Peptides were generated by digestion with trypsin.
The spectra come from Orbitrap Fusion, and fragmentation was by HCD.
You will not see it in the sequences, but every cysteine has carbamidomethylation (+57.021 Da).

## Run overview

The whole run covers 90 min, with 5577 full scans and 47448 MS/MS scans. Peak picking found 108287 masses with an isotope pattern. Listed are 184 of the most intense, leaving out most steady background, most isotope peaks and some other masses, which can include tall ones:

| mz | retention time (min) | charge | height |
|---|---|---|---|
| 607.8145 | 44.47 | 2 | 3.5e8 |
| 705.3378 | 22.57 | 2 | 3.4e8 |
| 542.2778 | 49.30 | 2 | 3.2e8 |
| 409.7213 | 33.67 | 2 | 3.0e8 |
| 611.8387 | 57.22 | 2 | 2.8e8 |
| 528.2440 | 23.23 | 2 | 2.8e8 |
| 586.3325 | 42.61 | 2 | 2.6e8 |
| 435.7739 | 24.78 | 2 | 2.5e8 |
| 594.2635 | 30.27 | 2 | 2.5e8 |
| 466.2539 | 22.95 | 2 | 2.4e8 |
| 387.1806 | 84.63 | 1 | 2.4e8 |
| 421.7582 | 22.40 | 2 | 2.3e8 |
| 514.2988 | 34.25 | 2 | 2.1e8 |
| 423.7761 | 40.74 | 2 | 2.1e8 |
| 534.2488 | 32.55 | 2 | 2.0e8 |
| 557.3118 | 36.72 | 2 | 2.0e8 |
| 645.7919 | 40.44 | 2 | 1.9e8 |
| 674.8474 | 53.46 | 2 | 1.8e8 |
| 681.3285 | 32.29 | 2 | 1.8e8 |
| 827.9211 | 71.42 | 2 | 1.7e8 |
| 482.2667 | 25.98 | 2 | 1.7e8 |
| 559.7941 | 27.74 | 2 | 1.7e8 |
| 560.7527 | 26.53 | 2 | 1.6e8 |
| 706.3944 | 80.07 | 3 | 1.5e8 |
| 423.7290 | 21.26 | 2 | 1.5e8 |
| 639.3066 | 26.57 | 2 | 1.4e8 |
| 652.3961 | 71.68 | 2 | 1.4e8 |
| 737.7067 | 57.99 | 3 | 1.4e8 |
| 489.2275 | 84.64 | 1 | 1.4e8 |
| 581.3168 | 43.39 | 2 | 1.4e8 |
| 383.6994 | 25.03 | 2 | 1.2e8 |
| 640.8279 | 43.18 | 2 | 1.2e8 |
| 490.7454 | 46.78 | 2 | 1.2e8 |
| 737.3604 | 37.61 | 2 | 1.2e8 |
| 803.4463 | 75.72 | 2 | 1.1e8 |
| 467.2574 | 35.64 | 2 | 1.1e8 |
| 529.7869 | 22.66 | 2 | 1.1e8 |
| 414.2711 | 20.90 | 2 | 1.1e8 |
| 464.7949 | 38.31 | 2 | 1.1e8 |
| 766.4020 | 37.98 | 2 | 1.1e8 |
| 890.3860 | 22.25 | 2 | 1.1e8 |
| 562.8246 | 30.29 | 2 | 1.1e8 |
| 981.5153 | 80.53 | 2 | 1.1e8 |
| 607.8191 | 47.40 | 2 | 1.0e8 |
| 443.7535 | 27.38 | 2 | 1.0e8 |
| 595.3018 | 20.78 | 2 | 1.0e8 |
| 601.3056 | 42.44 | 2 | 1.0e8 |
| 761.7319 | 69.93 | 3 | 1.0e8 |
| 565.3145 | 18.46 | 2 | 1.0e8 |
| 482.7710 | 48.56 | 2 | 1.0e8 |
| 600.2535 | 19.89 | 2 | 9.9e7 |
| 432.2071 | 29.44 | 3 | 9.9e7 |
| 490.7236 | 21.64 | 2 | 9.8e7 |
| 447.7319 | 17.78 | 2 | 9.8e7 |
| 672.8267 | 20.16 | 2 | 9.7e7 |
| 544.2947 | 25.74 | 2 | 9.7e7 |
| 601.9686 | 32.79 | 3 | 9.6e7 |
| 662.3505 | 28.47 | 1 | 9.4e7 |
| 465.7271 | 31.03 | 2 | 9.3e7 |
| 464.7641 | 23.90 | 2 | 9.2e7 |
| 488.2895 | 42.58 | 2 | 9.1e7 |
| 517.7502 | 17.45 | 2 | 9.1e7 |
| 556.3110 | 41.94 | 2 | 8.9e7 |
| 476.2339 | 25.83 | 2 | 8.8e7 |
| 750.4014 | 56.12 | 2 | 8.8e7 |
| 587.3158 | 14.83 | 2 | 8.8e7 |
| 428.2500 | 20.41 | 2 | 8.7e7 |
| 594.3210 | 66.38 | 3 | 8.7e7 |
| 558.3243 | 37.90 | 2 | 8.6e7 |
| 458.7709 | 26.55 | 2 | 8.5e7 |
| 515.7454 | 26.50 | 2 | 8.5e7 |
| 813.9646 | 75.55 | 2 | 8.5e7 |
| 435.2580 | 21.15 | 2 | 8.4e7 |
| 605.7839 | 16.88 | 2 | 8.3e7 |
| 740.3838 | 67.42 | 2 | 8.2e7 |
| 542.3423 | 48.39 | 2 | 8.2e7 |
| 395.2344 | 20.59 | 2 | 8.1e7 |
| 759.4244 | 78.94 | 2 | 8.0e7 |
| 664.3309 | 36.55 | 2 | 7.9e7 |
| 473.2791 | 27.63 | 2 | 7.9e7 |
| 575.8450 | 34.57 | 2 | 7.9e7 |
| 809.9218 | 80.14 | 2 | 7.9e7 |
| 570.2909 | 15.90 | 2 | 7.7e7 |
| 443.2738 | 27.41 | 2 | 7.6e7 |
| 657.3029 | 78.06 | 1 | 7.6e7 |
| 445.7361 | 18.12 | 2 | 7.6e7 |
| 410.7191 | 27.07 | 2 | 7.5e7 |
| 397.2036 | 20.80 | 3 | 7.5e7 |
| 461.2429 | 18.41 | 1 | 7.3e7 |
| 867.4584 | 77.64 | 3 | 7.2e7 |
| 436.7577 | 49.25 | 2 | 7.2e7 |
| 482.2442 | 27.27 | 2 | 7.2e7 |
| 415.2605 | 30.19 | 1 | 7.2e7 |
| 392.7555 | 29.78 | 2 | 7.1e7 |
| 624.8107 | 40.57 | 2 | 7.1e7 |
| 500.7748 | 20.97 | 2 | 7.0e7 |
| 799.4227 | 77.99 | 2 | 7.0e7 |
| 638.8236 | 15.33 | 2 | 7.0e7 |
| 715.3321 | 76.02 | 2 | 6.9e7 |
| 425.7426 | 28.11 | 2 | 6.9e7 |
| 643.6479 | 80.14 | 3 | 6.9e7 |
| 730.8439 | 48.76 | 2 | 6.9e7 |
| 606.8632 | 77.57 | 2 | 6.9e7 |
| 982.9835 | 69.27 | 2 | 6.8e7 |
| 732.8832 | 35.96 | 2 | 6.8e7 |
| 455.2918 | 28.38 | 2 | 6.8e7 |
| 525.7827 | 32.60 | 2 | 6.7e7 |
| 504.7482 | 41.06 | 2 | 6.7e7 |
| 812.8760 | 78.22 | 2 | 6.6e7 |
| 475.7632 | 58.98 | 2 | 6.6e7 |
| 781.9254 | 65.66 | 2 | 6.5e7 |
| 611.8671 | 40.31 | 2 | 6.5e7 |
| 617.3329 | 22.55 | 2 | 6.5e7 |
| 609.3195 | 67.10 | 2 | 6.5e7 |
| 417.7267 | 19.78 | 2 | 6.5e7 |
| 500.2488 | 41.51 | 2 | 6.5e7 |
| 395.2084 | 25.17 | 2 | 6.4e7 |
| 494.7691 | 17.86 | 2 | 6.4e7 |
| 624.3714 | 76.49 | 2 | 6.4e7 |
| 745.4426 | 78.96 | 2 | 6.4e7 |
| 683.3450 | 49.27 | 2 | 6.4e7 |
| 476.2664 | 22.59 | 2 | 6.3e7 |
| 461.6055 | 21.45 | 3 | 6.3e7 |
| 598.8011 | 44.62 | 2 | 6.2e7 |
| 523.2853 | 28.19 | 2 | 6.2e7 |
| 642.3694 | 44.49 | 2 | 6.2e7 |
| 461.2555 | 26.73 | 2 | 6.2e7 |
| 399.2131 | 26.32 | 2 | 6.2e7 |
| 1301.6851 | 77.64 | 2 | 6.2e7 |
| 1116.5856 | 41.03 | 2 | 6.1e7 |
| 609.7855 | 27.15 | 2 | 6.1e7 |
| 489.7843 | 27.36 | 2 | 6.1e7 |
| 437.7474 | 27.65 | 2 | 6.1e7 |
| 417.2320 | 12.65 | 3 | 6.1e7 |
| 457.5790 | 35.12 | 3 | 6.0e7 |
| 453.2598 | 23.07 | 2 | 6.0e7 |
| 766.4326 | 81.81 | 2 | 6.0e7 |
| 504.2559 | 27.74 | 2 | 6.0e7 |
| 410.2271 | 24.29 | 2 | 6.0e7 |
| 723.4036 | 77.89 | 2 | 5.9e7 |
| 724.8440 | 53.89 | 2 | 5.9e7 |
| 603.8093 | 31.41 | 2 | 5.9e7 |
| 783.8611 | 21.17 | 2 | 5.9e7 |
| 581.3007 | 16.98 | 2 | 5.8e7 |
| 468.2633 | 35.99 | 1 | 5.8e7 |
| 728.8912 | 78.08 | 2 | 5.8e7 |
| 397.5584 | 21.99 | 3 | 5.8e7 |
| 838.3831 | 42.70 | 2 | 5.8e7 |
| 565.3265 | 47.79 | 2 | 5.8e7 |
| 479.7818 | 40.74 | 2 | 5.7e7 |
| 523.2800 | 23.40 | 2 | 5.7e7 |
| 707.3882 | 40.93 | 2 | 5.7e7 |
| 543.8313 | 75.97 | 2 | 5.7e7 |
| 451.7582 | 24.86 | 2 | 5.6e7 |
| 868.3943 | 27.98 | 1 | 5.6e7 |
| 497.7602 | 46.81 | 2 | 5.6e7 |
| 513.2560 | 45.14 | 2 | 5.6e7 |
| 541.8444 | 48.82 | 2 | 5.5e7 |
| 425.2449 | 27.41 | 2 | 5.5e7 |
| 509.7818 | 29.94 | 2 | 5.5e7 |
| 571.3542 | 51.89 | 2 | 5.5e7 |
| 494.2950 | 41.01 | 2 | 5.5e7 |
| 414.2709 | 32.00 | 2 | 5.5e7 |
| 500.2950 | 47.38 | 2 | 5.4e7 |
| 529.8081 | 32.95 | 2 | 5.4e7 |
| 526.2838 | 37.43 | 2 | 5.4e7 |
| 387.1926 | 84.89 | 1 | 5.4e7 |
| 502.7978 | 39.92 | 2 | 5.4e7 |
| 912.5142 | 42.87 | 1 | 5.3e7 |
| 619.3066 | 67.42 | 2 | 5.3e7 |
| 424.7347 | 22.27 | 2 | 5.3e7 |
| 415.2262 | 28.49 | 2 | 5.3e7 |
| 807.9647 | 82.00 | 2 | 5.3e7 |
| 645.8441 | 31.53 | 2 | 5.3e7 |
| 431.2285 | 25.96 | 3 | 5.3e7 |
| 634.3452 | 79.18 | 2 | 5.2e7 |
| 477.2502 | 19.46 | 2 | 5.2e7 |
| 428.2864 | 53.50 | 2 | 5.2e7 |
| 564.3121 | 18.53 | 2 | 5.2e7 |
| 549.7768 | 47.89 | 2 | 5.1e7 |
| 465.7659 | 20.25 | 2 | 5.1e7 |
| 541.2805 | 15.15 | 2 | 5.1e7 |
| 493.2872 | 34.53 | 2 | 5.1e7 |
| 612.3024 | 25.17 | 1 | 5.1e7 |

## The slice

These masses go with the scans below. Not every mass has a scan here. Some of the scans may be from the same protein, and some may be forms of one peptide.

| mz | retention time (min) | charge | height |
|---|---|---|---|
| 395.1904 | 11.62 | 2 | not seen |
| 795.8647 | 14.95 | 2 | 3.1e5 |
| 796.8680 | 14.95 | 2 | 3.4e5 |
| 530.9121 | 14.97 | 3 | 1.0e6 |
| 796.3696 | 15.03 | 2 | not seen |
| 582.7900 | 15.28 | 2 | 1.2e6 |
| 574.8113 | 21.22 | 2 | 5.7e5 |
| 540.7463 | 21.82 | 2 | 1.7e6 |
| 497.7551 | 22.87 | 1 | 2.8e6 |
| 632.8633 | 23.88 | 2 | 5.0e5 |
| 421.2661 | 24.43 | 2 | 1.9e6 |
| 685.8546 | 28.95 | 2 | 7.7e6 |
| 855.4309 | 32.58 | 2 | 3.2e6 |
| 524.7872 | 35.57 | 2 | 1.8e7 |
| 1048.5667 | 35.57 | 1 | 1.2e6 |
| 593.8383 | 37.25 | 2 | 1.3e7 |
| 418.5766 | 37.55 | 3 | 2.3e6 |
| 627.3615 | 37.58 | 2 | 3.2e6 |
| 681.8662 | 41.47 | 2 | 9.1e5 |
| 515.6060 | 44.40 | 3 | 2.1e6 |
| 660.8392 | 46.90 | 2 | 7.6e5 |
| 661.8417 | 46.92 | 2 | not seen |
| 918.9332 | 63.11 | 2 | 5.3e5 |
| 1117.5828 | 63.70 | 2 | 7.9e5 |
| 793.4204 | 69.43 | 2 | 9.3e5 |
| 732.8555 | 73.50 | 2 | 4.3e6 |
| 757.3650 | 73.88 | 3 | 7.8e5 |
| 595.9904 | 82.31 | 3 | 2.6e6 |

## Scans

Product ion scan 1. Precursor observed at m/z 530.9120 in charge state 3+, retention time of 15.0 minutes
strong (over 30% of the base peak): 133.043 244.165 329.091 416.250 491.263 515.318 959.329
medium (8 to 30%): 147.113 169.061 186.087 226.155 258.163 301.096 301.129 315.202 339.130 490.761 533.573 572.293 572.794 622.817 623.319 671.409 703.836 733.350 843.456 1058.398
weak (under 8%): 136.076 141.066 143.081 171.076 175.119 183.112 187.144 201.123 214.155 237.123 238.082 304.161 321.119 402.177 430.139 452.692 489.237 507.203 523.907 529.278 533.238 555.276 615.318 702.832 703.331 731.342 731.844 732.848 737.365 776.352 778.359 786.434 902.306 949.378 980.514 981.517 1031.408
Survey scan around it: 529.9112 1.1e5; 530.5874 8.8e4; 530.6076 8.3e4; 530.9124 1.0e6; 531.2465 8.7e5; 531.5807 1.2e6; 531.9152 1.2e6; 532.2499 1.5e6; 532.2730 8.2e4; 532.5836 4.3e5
Candidate: EGCTYHGDGVVTAPK, confident
Interpreted peaks: 133.04 is imm(C(cam)), 136.08 is imm(Y), 147.11 is y1, 169.06 is b2-H2O, 183.11 is int. VT-H2O, 201.12 is int. VT, 226.16 is y2-H2O, 244.17 is y2, 258.16 is y5²⁺, 301.13 is int. YH, 315.20 is y3, 329.09 is b3-H2O, 402.18 is int. TYH, 416.25 is y4, 430.14 is b4-H2O, 490.76 is y10²⁺, 491.26 is y10²⁺ isotope, 515.32 is y5, 572.29 is y11²⁺, 572.79 is y11²⁺ isotope, 622.82 is y12²⁺, 623.32 is y12²⁺ isotope, 671.41 is y7, 702.83 is y13²⁺, 703.33 is y13²⁺ isotope, 703.84 is y13²⁺ 2nd isotope, 731.34 is y14²⁺, 786.43 is y8, 843.46 is y9, 902.31 is b8-H2O, 959.33 is b9-H2O, 980.51 is y10, 1058.40 is b10-H2O

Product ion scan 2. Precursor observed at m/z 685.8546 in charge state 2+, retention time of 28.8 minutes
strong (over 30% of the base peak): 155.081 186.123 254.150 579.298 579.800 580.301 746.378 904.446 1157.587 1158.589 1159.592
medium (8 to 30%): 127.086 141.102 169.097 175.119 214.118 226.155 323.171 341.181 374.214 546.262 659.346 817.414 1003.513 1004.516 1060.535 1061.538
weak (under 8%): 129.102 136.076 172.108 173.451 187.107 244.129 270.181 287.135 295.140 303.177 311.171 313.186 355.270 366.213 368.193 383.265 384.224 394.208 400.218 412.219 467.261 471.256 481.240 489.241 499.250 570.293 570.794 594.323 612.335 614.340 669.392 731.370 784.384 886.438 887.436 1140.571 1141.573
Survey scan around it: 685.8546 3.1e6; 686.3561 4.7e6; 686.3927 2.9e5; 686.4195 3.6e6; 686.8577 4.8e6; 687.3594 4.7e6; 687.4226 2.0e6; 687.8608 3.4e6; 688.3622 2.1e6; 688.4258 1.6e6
Candidate: NVPGVSASLGDAQR, confident
Interpreted peaks: 127.09 is int. PG-CO, 155.08 is int. PG, 169.10 is int. VS-H2O, 175.12 is y1, 186.12 is a2, 187.11 is int. VS, 214.12 is b2, 244.13 is int. GVS, 254.15 is int. VPG, 303.18 is y2, 311.17 is b3, 341.18 is int. PGVS, 368.19 is b4, 374.21 is y3, 412.22 is int. PGVSA, 467.26 is b5, 489.24 is y4, 499.25 is int. PGVSAS, 546.26 is y5, 570.29 is y12-H2O²⁺, 579.30 is y12²⁺, 579.80 is y12²⁺ isotope, 580.30 is y12²⁺ 2nd isotope, 659.35 is y6, 746.38 is y7, 817.41 is y8, 886.44 is y9-H2O, 904.45 is y9, 1003.51 is y10, 1004.52 is y10 isotope, 1060.54 is y11, 1061.54 is y11 isotope, 1140.57 is y12-NH3, 1141.57 is y12-NH3 isotope, 1157.59 is y12, 1158.59 is y12 isotope, 1159.59 is y12 2nd isotope

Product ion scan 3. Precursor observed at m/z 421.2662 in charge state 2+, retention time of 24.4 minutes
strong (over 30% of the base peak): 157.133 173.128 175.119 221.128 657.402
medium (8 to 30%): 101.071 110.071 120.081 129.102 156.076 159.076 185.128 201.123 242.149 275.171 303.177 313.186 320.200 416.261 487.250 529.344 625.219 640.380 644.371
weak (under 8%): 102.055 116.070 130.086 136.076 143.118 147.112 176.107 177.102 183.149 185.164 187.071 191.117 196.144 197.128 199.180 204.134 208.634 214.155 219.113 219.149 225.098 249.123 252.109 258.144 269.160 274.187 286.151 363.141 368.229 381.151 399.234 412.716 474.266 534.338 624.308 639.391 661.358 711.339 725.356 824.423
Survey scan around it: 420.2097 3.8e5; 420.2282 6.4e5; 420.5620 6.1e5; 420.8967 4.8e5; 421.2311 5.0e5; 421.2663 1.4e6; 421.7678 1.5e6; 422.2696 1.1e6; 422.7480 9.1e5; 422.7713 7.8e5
Candidate: AIQILQR, fairly confident
Interpreted peaks: 101.07 is imm(Q), 157.13 is a2, 175.12 is y1, 185.13 is b2, 214.16 is int. IQ-CO, 242.15 is int. IQ, 286.15 is y2-NH3, 303.18 is y2, 313.19 is b3, 399.23 is y3-NH3, 416.26 is y3, 529.34 is y4, 640.38 is y5-NH3, 657.40 is y5

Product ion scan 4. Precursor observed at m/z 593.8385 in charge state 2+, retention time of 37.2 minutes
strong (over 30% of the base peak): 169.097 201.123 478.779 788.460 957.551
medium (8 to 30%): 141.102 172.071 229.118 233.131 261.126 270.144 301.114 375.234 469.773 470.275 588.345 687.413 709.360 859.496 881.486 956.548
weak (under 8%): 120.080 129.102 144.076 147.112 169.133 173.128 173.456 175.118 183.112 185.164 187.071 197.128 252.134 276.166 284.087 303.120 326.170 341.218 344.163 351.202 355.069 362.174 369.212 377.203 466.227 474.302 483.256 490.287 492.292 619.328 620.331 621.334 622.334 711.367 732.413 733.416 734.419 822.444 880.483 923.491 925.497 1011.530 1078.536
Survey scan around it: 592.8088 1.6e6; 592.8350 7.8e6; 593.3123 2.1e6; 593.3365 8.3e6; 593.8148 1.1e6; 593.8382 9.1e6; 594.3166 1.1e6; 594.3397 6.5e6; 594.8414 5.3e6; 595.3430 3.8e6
Candidate: DIPATVNVVTR picked at isotope +2, confident
Interpreted peaks: 141.10 is int. PA-CO, 169.10 is int. PA, 175.12 is y1, 201.12 is a2, 229.12 is b2, 252.13 is int. PAT-H2O, 270.14 is int. PAT, 276.17 is y2, 326.17 is b3, 369.21 is int. PATV, 375.23 is y3, 469.77 is y9-H2O²⁺, 470.28 is y9-H2O²⁺ isotope, 474.30 is y4, 478.78 is y9²⁺, 483.26 is int. PATVN, 588.35 is y5, 687.41 is y6, 711.37 is b7, 788.46 is y7, 859.50 is y8, 956.55 is y9, 957.55 is y9 isotope

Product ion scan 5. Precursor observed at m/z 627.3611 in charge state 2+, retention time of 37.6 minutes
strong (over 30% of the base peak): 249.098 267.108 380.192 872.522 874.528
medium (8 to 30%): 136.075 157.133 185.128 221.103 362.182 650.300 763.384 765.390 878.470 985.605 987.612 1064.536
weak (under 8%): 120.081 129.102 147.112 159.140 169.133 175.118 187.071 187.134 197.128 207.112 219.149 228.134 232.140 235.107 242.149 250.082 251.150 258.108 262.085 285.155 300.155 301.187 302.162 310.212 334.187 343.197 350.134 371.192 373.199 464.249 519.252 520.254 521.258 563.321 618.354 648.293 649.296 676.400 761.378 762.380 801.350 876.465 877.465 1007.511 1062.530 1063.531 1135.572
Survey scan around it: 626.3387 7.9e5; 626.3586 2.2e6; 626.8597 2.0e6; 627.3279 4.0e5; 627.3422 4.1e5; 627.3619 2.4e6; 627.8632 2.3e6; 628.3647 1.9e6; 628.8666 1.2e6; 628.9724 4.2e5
Candidate: NGLAVIGVSAPQK, tentative
Interpreted peaks: 129.10 is y1-H2O, 147.11 is y1, 285.16 is b3, 618.35 is parent-H2O²⁺
Likely also present: EHIPVLVYGPK, 2+, precursor 626.36. Ions: 267.11 is b2, 301.19 is y3, 380.19 is b3, 464.25 is y4, 563.32 is y5, 676.40 is y6, 872.52 is y8, 985.61 is y9

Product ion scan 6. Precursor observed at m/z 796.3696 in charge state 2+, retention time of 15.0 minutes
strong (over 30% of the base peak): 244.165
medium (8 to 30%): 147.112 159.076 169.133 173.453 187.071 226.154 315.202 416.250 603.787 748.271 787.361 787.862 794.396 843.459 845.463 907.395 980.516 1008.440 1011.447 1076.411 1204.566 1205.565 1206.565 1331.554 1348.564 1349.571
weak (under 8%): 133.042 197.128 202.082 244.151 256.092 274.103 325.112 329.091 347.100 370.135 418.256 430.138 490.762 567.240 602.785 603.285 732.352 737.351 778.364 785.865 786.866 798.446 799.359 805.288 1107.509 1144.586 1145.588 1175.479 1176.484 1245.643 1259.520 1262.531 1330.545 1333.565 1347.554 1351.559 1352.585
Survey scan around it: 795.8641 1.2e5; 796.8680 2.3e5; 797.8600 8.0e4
Candidate: EGCTYHGDGVVTAPK picked at isotope +1, confident
Interpreted peaks: 133.04 is imm(C(cam)), 147.11 is y1, 159.08 is a2, 187.07 is b2, 226.15 is y2-H2O, 244.17 is y2, 315.20 is y3, 329.09 is b3-H2O, 347.10 is b3, 416.25 is y4, 430.14 is b4-H2O, 490.76 is y10²⁺, 748.27 is b6, 786.87 is parent-H2O²⁺, 787.36 is parent-NH3²⁺, 787.86 is parent-NH3²⁺ isotope, 805.29 is b7, 843.46 is y9, 980.52 is y10, 1076.41 is b10, 1175.48 is b11, 1176.48 is b11 isotope, 1347.55 is b13, 1348.56 is b13 isotope, 1349.57 is b13 2nd isotope

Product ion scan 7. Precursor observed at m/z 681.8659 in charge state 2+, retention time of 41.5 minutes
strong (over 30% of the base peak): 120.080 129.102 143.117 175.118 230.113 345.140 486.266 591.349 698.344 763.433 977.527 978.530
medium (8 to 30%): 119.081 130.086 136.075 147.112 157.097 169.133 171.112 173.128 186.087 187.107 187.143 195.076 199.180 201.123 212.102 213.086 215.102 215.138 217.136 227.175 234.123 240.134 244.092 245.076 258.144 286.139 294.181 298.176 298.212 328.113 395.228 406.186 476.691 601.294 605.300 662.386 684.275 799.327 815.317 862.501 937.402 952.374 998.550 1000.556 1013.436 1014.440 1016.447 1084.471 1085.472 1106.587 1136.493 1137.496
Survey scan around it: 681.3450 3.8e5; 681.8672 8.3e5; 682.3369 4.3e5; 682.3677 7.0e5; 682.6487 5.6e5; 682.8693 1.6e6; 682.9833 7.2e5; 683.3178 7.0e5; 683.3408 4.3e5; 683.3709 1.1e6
Candidate: GVTQDVTAPFTVK, confident
Interpreted peaks: 120.08 is imm(F), 129.10 is a2, 130.09 is y1-NH3, 147.11 is y1, 157.10 is b2, 240.13 is b3-H2O, 258.14 is b3, 345.14 is int. TQD, 591.35 is y5, 662.39 is y6, 763.43 is y7, 862.50 is y8, 977.53 is y9, 978.53 is y9 isotope

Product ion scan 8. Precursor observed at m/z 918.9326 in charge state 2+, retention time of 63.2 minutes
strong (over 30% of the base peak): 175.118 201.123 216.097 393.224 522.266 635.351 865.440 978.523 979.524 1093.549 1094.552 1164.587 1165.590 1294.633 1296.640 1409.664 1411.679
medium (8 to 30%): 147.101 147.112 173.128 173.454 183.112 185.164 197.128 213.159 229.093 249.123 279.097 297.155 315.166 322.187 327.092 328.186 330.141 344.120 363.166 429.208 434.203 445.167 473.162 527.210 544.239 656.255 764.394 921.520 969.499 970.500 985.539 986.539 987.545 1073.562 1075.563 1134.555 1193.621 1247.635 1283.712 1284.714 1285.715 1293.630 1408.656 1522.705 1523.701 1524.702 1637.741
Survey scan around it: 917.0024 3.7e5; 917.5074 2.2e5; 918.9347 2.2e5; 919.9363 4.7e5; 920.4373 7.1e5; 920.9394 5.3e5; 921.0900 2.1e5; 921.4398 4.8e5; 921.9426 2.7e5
Candidate: VTNNDEADITELEAFR, confident
Interpreted peaks: 173.13 is a2, 175.12 is y1, 183.11 is b2-H2O, 201.12 is b2, 216.10 is int. TN, 229.09 is int. NN, 297.16 is b3-H2O, 315.17 is b3, 322.19 is y2, 330.14 is int. TNN, 344.12 is int. NND, 393.22 is y3, 429.21 is b4, 445.17 is int. TNND, 473.16 is int. NNDE, 522.27 is y4, 527.21 is b5-NH3, 544.24 is b5, 635.35 is y5, 656.26 is b6-NH3, 764.39 is y6, 865.44 is y7, 978.52 is y8, 979.52 is y8 isotope, 1093.55 is y9, 1094.55 is y9 isotope, 1164.59 is y10, 1165.59 is y10 isotope, 1293.63 is y11, 1294.63 is y11 isotope, 1408.66 is y12, 1409.66 is y12 isotope, 1522.71 is y13, 1523.70 is y13 isotope, 1524.70 is y13 2nd isotope

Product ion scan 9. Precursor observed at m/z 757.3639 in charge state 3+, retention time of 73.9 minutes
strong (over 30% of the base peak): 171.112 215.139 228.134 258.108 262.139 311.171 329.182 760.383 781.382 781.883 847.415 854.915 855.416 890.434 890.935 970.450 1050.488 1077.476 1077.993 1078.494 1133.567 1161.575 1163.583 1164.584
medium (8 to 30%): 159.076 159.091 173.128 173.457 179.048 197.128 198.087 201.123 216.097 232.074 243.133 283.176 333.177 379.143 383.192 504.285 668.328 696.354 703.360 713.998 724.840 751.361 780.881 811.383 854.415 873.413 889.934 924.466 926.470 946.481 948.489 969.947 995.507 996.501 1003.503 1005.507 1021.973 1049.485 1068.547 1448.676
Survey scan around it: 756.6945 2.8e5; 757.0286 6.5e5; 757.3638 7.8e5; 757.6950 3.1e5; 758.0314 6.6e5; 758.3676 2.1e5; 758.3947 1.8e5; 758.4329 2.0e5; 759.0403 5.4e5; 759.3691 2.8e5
Candidate: LGGTCAFIDAEHALDVTYADK picked at isotope +3, confident
Interpreted peaks: 171.11 is b2, 198.09 is int. GGT-H2O, 216.10 is int. GGT, 228.13 is b3, 262.14 is y2, 311.17 is b4-H2O, 329.18 is b4, 333.18 is y3, 379.14 is int. CAF, 696.35 is y6, 780.88 is y14²⁺, 781.38 is y14²⁺ isotope, 781.88 is y14²⁺ 2nd isotope, 811.38 is y7, 854.42 is y15²⁺, 854.92 is y15²⁺ isotope, 855.42 is y15²⁺ 2nd isotope, 889.93 is y16²⁺, 890.43 is y16²⁺ isotope, 890.94 is y16²⁺ 2nd isotope, 924.47 is y8, 969.95 is y17²⁺, 970.45 is y17²⁺ isotope, 995.51 is y9

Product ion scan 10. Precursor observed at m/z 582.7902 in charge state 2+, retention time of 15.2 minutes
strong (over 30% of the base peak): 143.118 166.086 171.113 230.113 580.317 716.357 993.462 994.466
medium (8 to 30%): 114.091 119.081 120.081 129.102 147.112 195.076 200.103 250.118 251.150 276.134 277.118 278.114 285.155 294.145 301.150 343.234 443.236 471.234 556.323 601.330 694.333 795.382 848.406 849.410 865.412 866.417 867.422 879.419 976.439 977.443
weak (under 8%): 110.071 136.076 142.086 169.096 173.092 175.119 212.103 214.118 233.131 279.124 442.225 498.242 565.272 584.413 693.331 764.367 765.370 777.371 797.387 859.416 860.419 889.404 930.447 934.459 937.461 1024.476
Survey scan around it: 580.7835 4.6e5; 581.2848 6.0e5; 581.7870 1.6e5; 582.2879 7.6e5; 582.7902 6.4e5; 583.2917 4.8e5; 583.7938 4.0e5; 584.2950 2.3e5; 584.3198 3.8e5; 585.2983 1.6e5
Candidate: DGKVATDGWSK picked at isotope +1, tentative
Interpreted peaks: 129.10 is y1-H2O, 147.11 is y1, 301.15 is b3, 693.33 is y6, 694.33 is y6 isotope, 764.37 is y7, 765.37 is y7 isotope, 930.45 is b9

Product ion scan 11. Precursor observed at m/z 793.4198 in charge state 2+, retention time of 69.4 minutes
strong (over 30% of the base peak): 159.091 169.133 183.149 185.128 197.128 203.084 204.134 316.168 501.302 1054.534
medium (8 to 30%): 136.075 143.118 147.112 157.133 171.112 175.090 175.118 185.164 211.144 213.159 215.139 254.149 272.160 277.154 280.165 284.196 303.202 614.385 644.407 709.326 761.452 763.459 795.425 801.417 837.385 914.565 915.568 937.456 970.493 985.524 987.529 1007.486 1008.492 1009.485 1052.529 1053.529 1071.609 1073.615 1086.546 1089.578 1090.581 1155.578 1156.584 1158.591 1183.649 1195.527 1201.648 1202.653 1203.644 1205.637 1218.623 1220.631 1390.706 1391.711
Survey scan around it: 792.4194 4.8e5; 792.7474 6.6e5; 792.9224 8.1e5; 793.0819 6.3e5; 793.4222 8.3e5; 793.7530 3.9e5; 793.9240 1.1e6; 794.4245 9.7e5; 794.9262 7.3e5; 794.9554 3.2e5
Candidate: PVWNNDVFLPTVGK, confident
Interpreted peaks: 147.11 is y1, 159.09 is imm(W), 169.13 is a2, 197.13 is b2, 204.13 is y2, 303.20 is y3, 501.30 is y5, 614.39 is y6, 761.45 is y7, 1203.64 is y11

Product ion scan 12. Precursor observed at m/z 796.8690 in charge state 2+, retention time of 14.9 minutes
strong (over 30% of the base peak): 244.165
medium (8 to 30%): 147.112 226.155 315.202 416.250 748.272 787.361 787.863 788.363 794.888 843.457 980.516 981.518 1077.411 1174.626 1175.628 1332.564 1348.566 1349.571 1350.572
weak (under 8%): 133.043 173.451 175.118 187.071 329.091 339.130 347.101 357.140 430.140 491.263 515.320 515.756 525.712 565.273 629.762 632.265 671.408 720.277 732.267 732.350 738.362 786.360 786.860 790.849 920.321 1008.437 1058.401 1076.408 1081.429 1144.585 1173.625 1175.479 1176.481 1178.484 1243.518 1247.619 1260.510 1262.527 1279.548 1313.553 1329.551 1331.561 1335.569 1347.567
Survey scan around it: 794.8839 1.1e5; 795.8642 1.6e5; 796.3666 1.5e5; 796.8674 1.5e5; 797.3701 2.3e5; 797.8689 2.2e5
Candidate: EGCTYHGDGVVTAPK picked at isotope +2, confident
Interpreted peaks: 133.04 is imm(C(cam)), 147.11 is y1, 187.07 is b2, 226.16 is y2-H2O, 244.17 is y2, 315.20 is y3, 329.09 is b3-H2O, 347.10 is b3, 416.25 is y4, 430.14 is b4-H2O, 515.32 is y5, 629.76 is b12-H2O²⁺, 671.41 is y7, 720.28 is a6, 748.27 is b6, 786.86 is parent-H2O²⁺, 787.36 is parent-H2O²⁺ isotope, 787.86 is parent-H2O²⁺ 2nd isotope, 788.36 is parent-H2O²⁺ 3rd isotope, 843.46 is y9, 920.32 is b8, 980.52 is y10, 981.52 is y10 isotope, 1058.40 is b10-H2O, 1076.41 is b10, 1077.41 is b10 isotope, 1175.48 is b11, 1176.48 is b11 isotope, 1329.55 is b13-H2O, 1347.57 is b13, 1348.57 is b13 isotope, 1349.57 is b13 2nd isotope, 1350.57 is b13 3rd isotope

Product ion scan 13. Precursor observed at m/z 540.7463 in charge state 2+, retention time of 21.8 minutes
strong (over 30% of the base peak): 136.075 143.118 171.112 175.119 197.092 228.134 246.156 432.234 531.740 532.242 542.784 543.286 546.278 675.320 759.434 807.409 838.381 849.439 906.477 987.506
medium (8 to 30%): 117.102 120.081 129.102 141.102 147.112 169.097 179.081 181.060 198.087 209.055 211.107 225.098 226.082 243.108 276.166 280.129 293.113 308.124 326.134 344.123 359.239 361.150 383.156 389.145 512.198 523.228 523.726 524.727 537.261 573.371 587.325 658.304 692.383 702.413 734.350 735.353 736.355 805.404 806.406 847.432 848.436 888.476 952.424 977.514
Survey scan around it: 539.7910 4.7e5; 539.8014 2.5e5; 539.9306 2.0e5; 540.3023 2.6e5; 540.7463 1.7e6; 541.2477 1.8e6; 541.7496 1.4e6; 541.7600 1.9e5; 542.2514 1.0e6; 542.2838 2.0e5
Candidate: QNYENWAR, confident
Interpreted peaks: 136.08 is imm(Y), 175.12 is y1, 225.10 is b2-H2O, 226.08 is b2-NH3, 243.11 is b2, 246.16 is y2, 389.15 is b3-NH3, 432.23 is y3, 531.74 is parent-H2O²⁺, 532.24 is parent-H2O²⁺ isotope, 546.28 is y4, 675.32 is y5, 838.38 is y6, 952.42 is y7

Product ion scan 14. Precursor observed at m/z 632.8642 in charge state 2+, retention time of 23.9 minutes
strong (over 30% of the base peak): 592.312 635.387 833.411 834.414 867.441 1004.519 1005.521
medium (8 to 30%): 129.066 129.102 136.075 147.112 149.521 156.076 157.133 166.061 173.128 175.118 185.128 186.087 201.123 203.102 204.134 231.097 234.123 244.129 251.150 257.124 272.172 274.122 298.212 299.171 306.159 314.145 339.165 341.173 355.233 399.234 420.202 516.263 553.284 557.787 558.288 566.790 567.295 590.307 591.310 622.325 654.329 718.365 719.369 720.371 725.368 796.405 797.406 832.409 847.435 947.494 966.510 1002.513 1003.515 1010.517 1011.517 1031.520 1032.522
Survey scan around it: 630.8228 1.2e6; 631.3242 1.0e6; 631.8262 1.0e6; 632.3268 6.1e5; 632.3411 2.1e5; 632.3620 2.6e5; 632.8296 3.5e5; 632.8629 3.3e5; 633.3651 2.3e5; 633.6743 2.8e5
Candidate: LALVAAATSGHPR picked at isotope +1, confident
Interpreted peaks: 157.13 is a2, 175.12 is y1, 185.13 is b2, 272.17 is y2, 298.21 is b3, 553.28 is y5, 654.33 is y6, 725.37 is y7, 796.41 is y8, 797.41 is y8 isotope, 867.44 is y9, 966.51 is y10

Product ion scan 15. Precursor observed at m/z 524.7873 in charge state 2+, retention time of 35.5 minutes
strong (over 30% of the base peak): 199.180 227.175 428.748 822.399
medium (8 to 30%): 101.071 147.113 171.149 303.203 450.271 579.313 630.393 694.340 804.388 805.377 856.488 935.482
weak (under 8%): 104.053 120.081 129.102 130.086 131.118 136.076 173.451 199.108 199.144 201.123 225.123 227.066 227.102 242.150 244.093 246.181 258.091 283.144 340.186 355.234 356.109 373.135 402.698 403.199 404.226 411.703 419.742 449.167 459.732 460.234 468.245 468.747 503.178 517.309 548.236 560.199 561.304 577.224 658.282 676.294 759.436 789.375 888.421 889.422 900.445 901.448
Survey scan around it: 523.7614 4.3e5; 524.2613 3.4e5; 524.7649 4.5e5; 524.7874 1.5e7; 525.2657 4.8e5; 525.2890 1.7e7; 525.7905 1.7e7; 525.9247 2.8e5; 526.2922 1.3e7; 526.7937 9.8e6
Candidate: ILQDEFGVK, confident
Interpreted peaks: 101.07 is imm(Q), 120.08 is imm(F), 129.10 is y1-H2O, 130.09 is y1-NH3, 147.11 is y1, 199.18 is a2, 227.18 is b2, 242.15 is int. LQ, 244.09 is int. QD, 246.18 is y2, 303.20 is y3, 355.23 is b3, 373.14 is int. QDE, 402.70 is y7-H2O²⁺, 411.70 is y7²⁺, 449.17 is int. DEFG, 450.27 is y4, 459.73 is y8-NH3²⁺, 468.25 is y8²⁺, 561.30 is y5-H2O, 579.31 is y5, 694.34 is y6, 804.39 is y7-H2O, 805.38 is y7-NH3, 822.40 is y7, 935.48 is y8

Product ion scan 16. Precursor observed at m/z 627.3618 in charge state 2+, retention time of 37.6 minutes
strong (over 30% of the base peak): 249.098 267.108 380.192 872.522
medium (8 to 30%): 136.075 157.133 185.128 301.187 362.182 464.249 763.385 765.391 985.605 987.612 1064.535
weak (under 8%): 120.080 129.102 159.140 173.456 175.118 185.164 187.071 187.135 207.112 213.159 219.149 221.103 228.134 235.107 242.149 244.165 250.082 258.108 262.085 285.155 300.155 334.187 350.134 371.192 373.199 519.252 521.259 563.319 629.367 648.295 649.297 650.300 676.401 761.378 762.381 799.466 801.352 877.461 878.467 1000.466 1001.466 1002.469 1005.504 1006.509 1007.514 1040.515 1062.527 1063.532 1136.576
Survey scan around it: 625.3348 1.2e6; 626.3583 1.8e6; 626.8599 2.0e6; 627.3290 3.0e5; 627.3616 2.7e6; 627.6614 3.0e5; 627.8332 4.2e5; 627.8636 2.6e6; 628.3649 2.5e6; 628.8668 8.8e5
Candidate: NGLAVIGVSAPQK, fairly confident
Interpreted peaks: 129.10 is y1-H2O, 285.16 is b3, 629.37 is y6, 799.47 is y8
Likely also present: EHIPVLVYGPK, 2+, precursor 626.36. Ions: 244.17 is y2, 267.11 is b2, 301.19 is y3, 380.19 is b3, 464.25 is y4, 563.32 is y5, 676.40 is y6, 872.52 is y8, 985.61 is y9

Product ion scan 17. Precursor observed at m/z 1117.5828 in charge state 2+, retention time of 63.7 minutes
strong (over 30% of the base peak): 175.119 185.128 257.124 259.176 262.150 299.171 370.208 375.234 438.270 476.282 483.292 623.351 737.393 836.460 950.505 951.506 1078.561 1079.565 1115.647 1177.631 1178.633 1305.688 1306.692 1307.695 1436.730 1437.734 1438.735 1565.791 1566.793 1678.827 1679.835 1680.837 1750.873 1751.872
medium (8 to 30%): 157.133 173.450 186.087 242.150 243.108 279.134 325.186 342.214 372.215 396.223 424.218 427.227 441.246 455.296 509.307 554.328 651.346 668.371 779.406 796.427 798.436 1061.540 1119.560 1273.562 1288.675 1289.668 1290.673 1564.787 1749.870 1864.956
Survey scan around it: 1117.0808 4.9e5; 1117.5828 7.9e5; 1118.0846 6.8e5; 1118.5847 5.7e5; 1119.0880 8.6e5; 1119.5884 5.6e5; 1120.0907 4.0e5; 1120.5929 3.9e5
Candidate: LAGQLANQMQVQNVNFTLSR picked at isotope +2, confident
Interpreted peaks: 157.13 is a2, 175.12 is y1, 185.13 is b2, 186.09 is int. GQ, 242.15 is b3, 243.11 is int. NQ, 257.12 is int. AGQ, 262.15 is y2, 299.17 is int. GQL, 342.21 is a4, 370.21 is b4, 375.23 is y3, 427.23 is int. QLAN, 441.25 is int. VQNV, 455.30 is a5, 476.28 is y4, 483.29 is b5, 554.33 is b6, 623.35 is y5, 651.35 is b7-NH3, 668.37 is b7, 737.39 is y6, 779.41 is b8-NH3, 796.43 is b8, 836.46 is y7, 950.51 is y8, 951.51 is y8 isotope, 1061.54 is y9-NH3, 1078.56 is y9, 1079.57 is y9 isotope, 1177.63 is y10, 1178.63 is y10 isotope, 1305.69 is y11, 1306.69 is y11 isotope, 1307.70 is y11 2nd isotope, 1436.73 is y12, 1437.73 is y12 isotope, 1438.74 is y12 2nd isotope, 1564.79 is y13, 1565.79 is y13 isotope, 1566.79 is y13 2nd isotope, 1678.83 is y14, 1679.84 is y14 isotope, 1680.84 is y14 2nd isotope, 1749.87 is y15, 1750.87 is y15 isotope, 1751.87 is y15 2nd isotope

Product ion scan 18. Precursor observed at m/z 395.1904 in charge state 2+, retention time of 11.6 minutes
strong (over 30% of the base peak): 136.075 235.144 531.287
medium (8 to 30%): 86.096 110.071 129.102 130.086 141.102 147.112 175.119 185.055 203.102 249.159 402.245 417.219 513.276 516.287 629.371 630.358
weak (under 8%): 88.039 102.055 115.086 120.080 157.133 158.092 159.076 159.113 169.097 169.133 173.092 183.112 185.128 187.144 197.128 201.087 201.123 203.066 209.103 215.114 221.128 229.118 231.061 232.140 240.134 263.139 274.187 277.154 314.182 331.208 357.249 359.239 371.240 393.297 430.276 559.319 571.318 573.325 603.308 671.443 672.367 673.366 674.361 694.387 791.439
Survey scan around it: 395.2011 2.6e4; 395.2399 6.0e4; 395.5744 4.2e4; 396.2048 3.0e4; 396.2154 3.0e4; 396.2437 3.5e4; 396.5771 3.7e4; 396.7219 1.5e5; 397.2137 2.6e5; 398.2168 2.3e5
Candidate: DDEAALR, fairly confident
Interpreted peaks: 86.10 is imm(L/I), 88.04 is a1, 102.06 is imm(E), 158.09 is y1-NH3, 175.12 is y1, 203.07 is a2, 231.06 is b2, 359.24 is y3, 430.28 is y4, 559.32 is y5

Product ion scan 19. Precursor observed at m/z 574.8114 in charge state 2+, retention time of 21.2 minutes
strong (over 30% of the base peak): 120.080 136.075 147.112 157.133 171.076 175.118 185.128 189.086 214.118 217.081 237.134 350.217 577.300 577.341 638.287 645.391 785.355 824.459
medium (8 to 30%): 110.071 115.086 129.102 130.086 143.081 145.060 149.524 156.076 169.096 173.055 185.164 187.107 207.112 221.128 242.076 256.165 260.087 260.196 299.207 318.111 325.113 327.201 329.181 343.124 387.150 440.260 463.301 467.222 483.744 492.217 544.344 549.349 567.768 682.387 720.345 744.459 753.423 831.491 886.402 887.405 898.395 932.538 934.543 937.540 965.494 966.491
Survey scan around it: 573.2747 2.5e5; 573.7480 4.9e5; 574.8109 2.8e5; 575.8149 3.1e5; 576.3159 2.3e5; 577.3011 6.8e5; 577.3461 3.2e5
Candidate: TDTSVTGQVLK, confident
Interpreted peaks: 129.10 is y1-H2O, 130.09 is y1-NH3, 147.11 is y1, 189.09 is a2, 217.08 is b2, 260.20 is y2, 387.15 is b4-H2O, 544.34 is y5, 645.39 is y6, 744.46 is y7, 831.49 is y8, 932.54 is y9

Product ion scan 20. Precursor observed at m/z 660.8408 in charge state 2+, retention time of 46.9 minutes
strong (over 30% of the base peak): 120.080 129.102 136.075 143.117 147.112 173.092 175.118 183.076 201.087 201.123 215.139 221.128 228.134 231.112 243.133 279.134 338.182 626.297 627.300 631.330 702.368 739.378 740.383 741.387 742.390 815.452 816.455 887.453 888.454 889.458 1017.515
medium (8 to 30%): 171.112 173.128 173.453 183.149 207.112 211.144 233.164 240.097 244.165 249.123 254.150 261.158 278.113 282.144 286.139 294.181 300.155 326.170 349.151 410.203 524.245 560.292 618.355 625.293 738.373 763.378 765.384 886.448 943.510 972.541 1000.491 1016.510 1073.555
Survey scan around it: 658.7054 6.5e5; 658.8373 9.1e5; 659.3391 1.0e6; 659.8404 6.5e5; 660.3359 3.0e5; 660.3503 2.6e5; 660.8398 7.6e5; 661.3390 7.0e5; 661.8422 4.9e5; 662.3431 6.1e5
Candidate: FTEQLAAAWQR, confident
Interpreted peaks: 120.08 is imm(F), 175.12 is y1, 221.13 is a2, 231.11 is b2-H2O, 249.12 is b2, 560.29 is y4, 631.33 is y5, 702.37 is y6, 815.45 is y7, 943.51 is y8, 1000.49 is b9-H2O

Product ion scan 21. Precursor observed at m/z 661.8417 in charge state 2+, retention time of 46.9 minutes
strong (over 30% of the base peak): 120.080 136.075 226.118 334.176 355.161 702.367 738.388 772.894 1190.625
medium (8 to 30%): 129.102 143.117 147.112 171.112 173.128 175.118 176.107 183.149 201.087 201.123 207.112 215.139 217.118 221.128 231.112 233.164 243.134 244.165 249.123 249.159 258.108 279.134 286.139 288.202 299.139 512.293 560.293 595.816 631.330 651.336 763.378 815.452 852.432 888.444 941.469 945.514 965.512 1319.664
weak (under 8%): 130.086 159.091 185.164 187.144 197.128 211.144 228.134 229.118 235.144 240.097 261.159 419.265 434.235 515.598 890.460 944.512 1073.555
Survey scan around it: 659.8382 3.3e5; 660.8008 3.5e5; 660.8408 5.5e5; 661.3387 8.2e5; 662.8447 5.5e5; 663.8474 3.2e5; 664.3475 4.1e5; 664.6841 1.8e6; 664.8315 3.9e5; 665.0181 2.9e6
Candidate: FTEQLAAAWQR picked at isotope +2, confident
Interpreted peaks: 120.08 is imm(F), 159.09 is imm(W), 175.12 is y1, 221.13 is a2, 231.11 is b2-H2O, 249.12 is b2, 560.29 is y4, 631.33 is y5, 702.37 is y6, 815.45 is y7

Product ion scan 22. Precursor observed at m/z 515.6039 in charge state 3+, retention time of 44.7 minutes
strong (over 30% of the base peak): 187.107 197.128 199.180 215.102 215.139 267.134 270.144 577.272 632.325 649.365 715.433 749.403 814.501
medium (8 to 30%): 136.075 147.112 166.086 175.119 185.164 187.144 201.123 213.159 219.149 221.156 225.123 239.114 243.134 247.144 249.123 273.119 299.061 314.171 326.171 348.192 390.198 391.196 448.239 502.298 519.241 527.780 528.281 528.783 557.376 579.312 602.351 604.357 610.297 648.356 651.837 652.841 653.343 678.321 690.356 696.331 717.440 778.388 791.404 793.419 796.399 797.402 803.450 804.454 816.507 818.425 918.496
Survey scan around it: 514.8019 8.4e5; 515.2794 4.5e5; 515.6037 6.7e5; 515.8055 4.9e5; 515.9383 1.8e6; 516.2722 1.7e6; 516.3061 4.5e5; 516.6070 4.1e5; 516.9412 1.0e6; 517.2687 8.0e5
Candidate: ELFTHVSVLENEK, confident
Interpreted peaks: 147.11 is y1, 215.14 is a2, 225.12 is b2-H2O, 243.13 is b2, 390.20 is b3, 448.24 is b8-H2O²⁺, 519.24 is y4, 527.78 is y9²⁺, 528.28 is y9²⁺ isotope, 528.78 is y9²⁺ 2nd isotope, 610.30 is b5-H2O, 632.33 is y5, 651.84 is y11²⁺, 796.40 is b7-H2O, 818.43 is y7
Likely also present: DVVLVDAGLK, 2+, precursor 514.80. Ions: 215.10 is b2, 314.17 is b3, 602.35 is y6, 715.43 is y7, 814.50 is y8

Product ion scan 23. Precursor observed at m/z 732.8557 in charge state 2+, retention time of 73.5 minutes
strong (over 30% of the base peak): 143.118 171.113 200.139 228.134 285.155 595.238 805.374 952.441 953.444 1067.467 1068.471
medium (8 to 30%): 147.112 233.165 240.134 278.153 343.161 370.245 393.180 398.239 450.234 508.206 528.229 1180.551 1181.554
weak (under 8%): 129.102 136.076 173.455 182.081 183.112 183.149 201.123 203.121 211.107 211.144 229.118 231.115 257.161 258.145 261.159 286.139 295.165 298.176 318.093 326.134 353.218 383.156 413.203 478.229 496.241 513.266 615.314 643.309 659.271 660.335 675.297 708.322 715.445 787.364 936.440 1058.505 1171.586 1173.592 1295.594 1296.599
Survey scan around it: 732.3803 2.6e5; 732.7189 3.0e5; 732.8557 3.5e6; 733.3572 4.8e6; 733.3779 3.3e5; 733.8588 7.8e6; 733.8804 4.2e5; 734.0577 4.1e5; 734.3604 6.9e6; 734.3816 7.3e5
Candidate: GLNLDFPLSDDMK, confident
Interpreted peaks: 129.10 is y1-H2O, 143.12 is a2, 147.11 is y1, 171.11 is b2, 183.11 is int. LS-H2O, 183.15 is int. PL-CO, 200.14 is int. LN-CO, 201.12 is int. LS, 211.14 is int. PL, 228.13 is int. LN, 229.12 is int. LD, 257.16 is a3, 278.15 is y2, 285.16 is b3, 298.18 is int. PLS, 318.09 is int. SDD, 343.16 is int. NLD, 370.25 is a4, 393.18 is y3, 398.24 is b4, 413.20 is int. PLSD, 496.24 is b5-NH3, 508.21 is y4, 513.27 is b5, 528.23 is int. PLSDD, 595.24 is y5, 643.31 is b6-NH3, 659.27 is int. PLSDDM, 660.34 is b6, 708.32 is y6, 787.36 is y7-H2O, 805.37 is y7, 952.44 is y8, 953.44 is y8 isotope, 1067.47 is y9, 1068.47 is y9 isotope, 1180.55 is y10

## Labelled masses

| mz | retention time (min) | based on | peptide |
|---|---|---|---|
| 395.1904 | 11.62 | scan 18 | DDEAALR |
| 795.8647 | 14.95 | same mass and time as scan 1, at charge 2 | EGCTYHGDGVVTAPK |
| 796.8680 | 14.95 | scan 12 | EGCTYHGDGVVTAPK picked at isotope +2 |
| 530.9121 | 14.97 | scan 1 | EGCTYHGDGVVTAPK |
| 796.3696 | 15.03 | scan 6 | EGCTYHGDGVVTAPK picked at isotope +1 |
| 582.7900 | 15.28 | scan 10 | DGKVATDGWSK picked at isotope +1 (uncertain) |
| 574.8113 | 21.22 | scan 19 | TDTSVTGQVLK |
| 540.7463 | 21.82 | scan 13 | QNYENWAR |
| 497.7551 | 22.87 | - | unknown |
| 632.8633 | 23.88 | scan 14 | LALVAAATSGHPR picked at isotope +1 |
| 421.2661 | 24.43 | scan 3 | AIQILQR |
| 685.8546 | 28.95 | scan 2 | NVPGVSASLGDAQR |
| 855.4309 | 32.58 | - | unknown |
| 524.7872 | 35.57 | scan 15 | ILQDEFGVK |
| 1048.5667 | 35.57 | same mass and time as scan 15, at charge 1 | ILQDEFGVK |
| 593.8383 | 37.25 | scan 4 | DIPATVNVVTR picked at isotope +2 |
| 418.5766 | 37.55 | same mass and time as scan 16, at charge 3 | NGLAVIGVSAPQK |
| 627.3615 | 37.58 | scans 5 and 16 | NGLAVIGVSAPQK |
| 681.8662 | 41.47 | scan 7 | GVTQDVTAPFTVK |
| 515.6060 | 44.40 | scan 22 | ELFTHVSVLENEK |
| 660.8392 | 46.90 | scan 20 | FTEQLAAAWQR |
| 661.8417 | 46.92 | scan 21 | FTEQLAAAWQR picked at isotope +2 |
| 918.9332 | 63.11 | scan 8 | VTNNDEADITELEAFR |
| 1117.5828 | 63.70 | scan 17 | LAGQLANQMQVQNVNFTLSR picked at isotope +2 |
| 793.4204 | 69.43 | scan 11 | PVWNNDVFLPTVGK |
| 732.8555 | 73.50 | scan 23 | GLNLDFPLSDDMK |
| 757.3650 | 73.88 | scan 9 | LGGTCAFIDAEHALDVTYADK picked at isotope +3 |
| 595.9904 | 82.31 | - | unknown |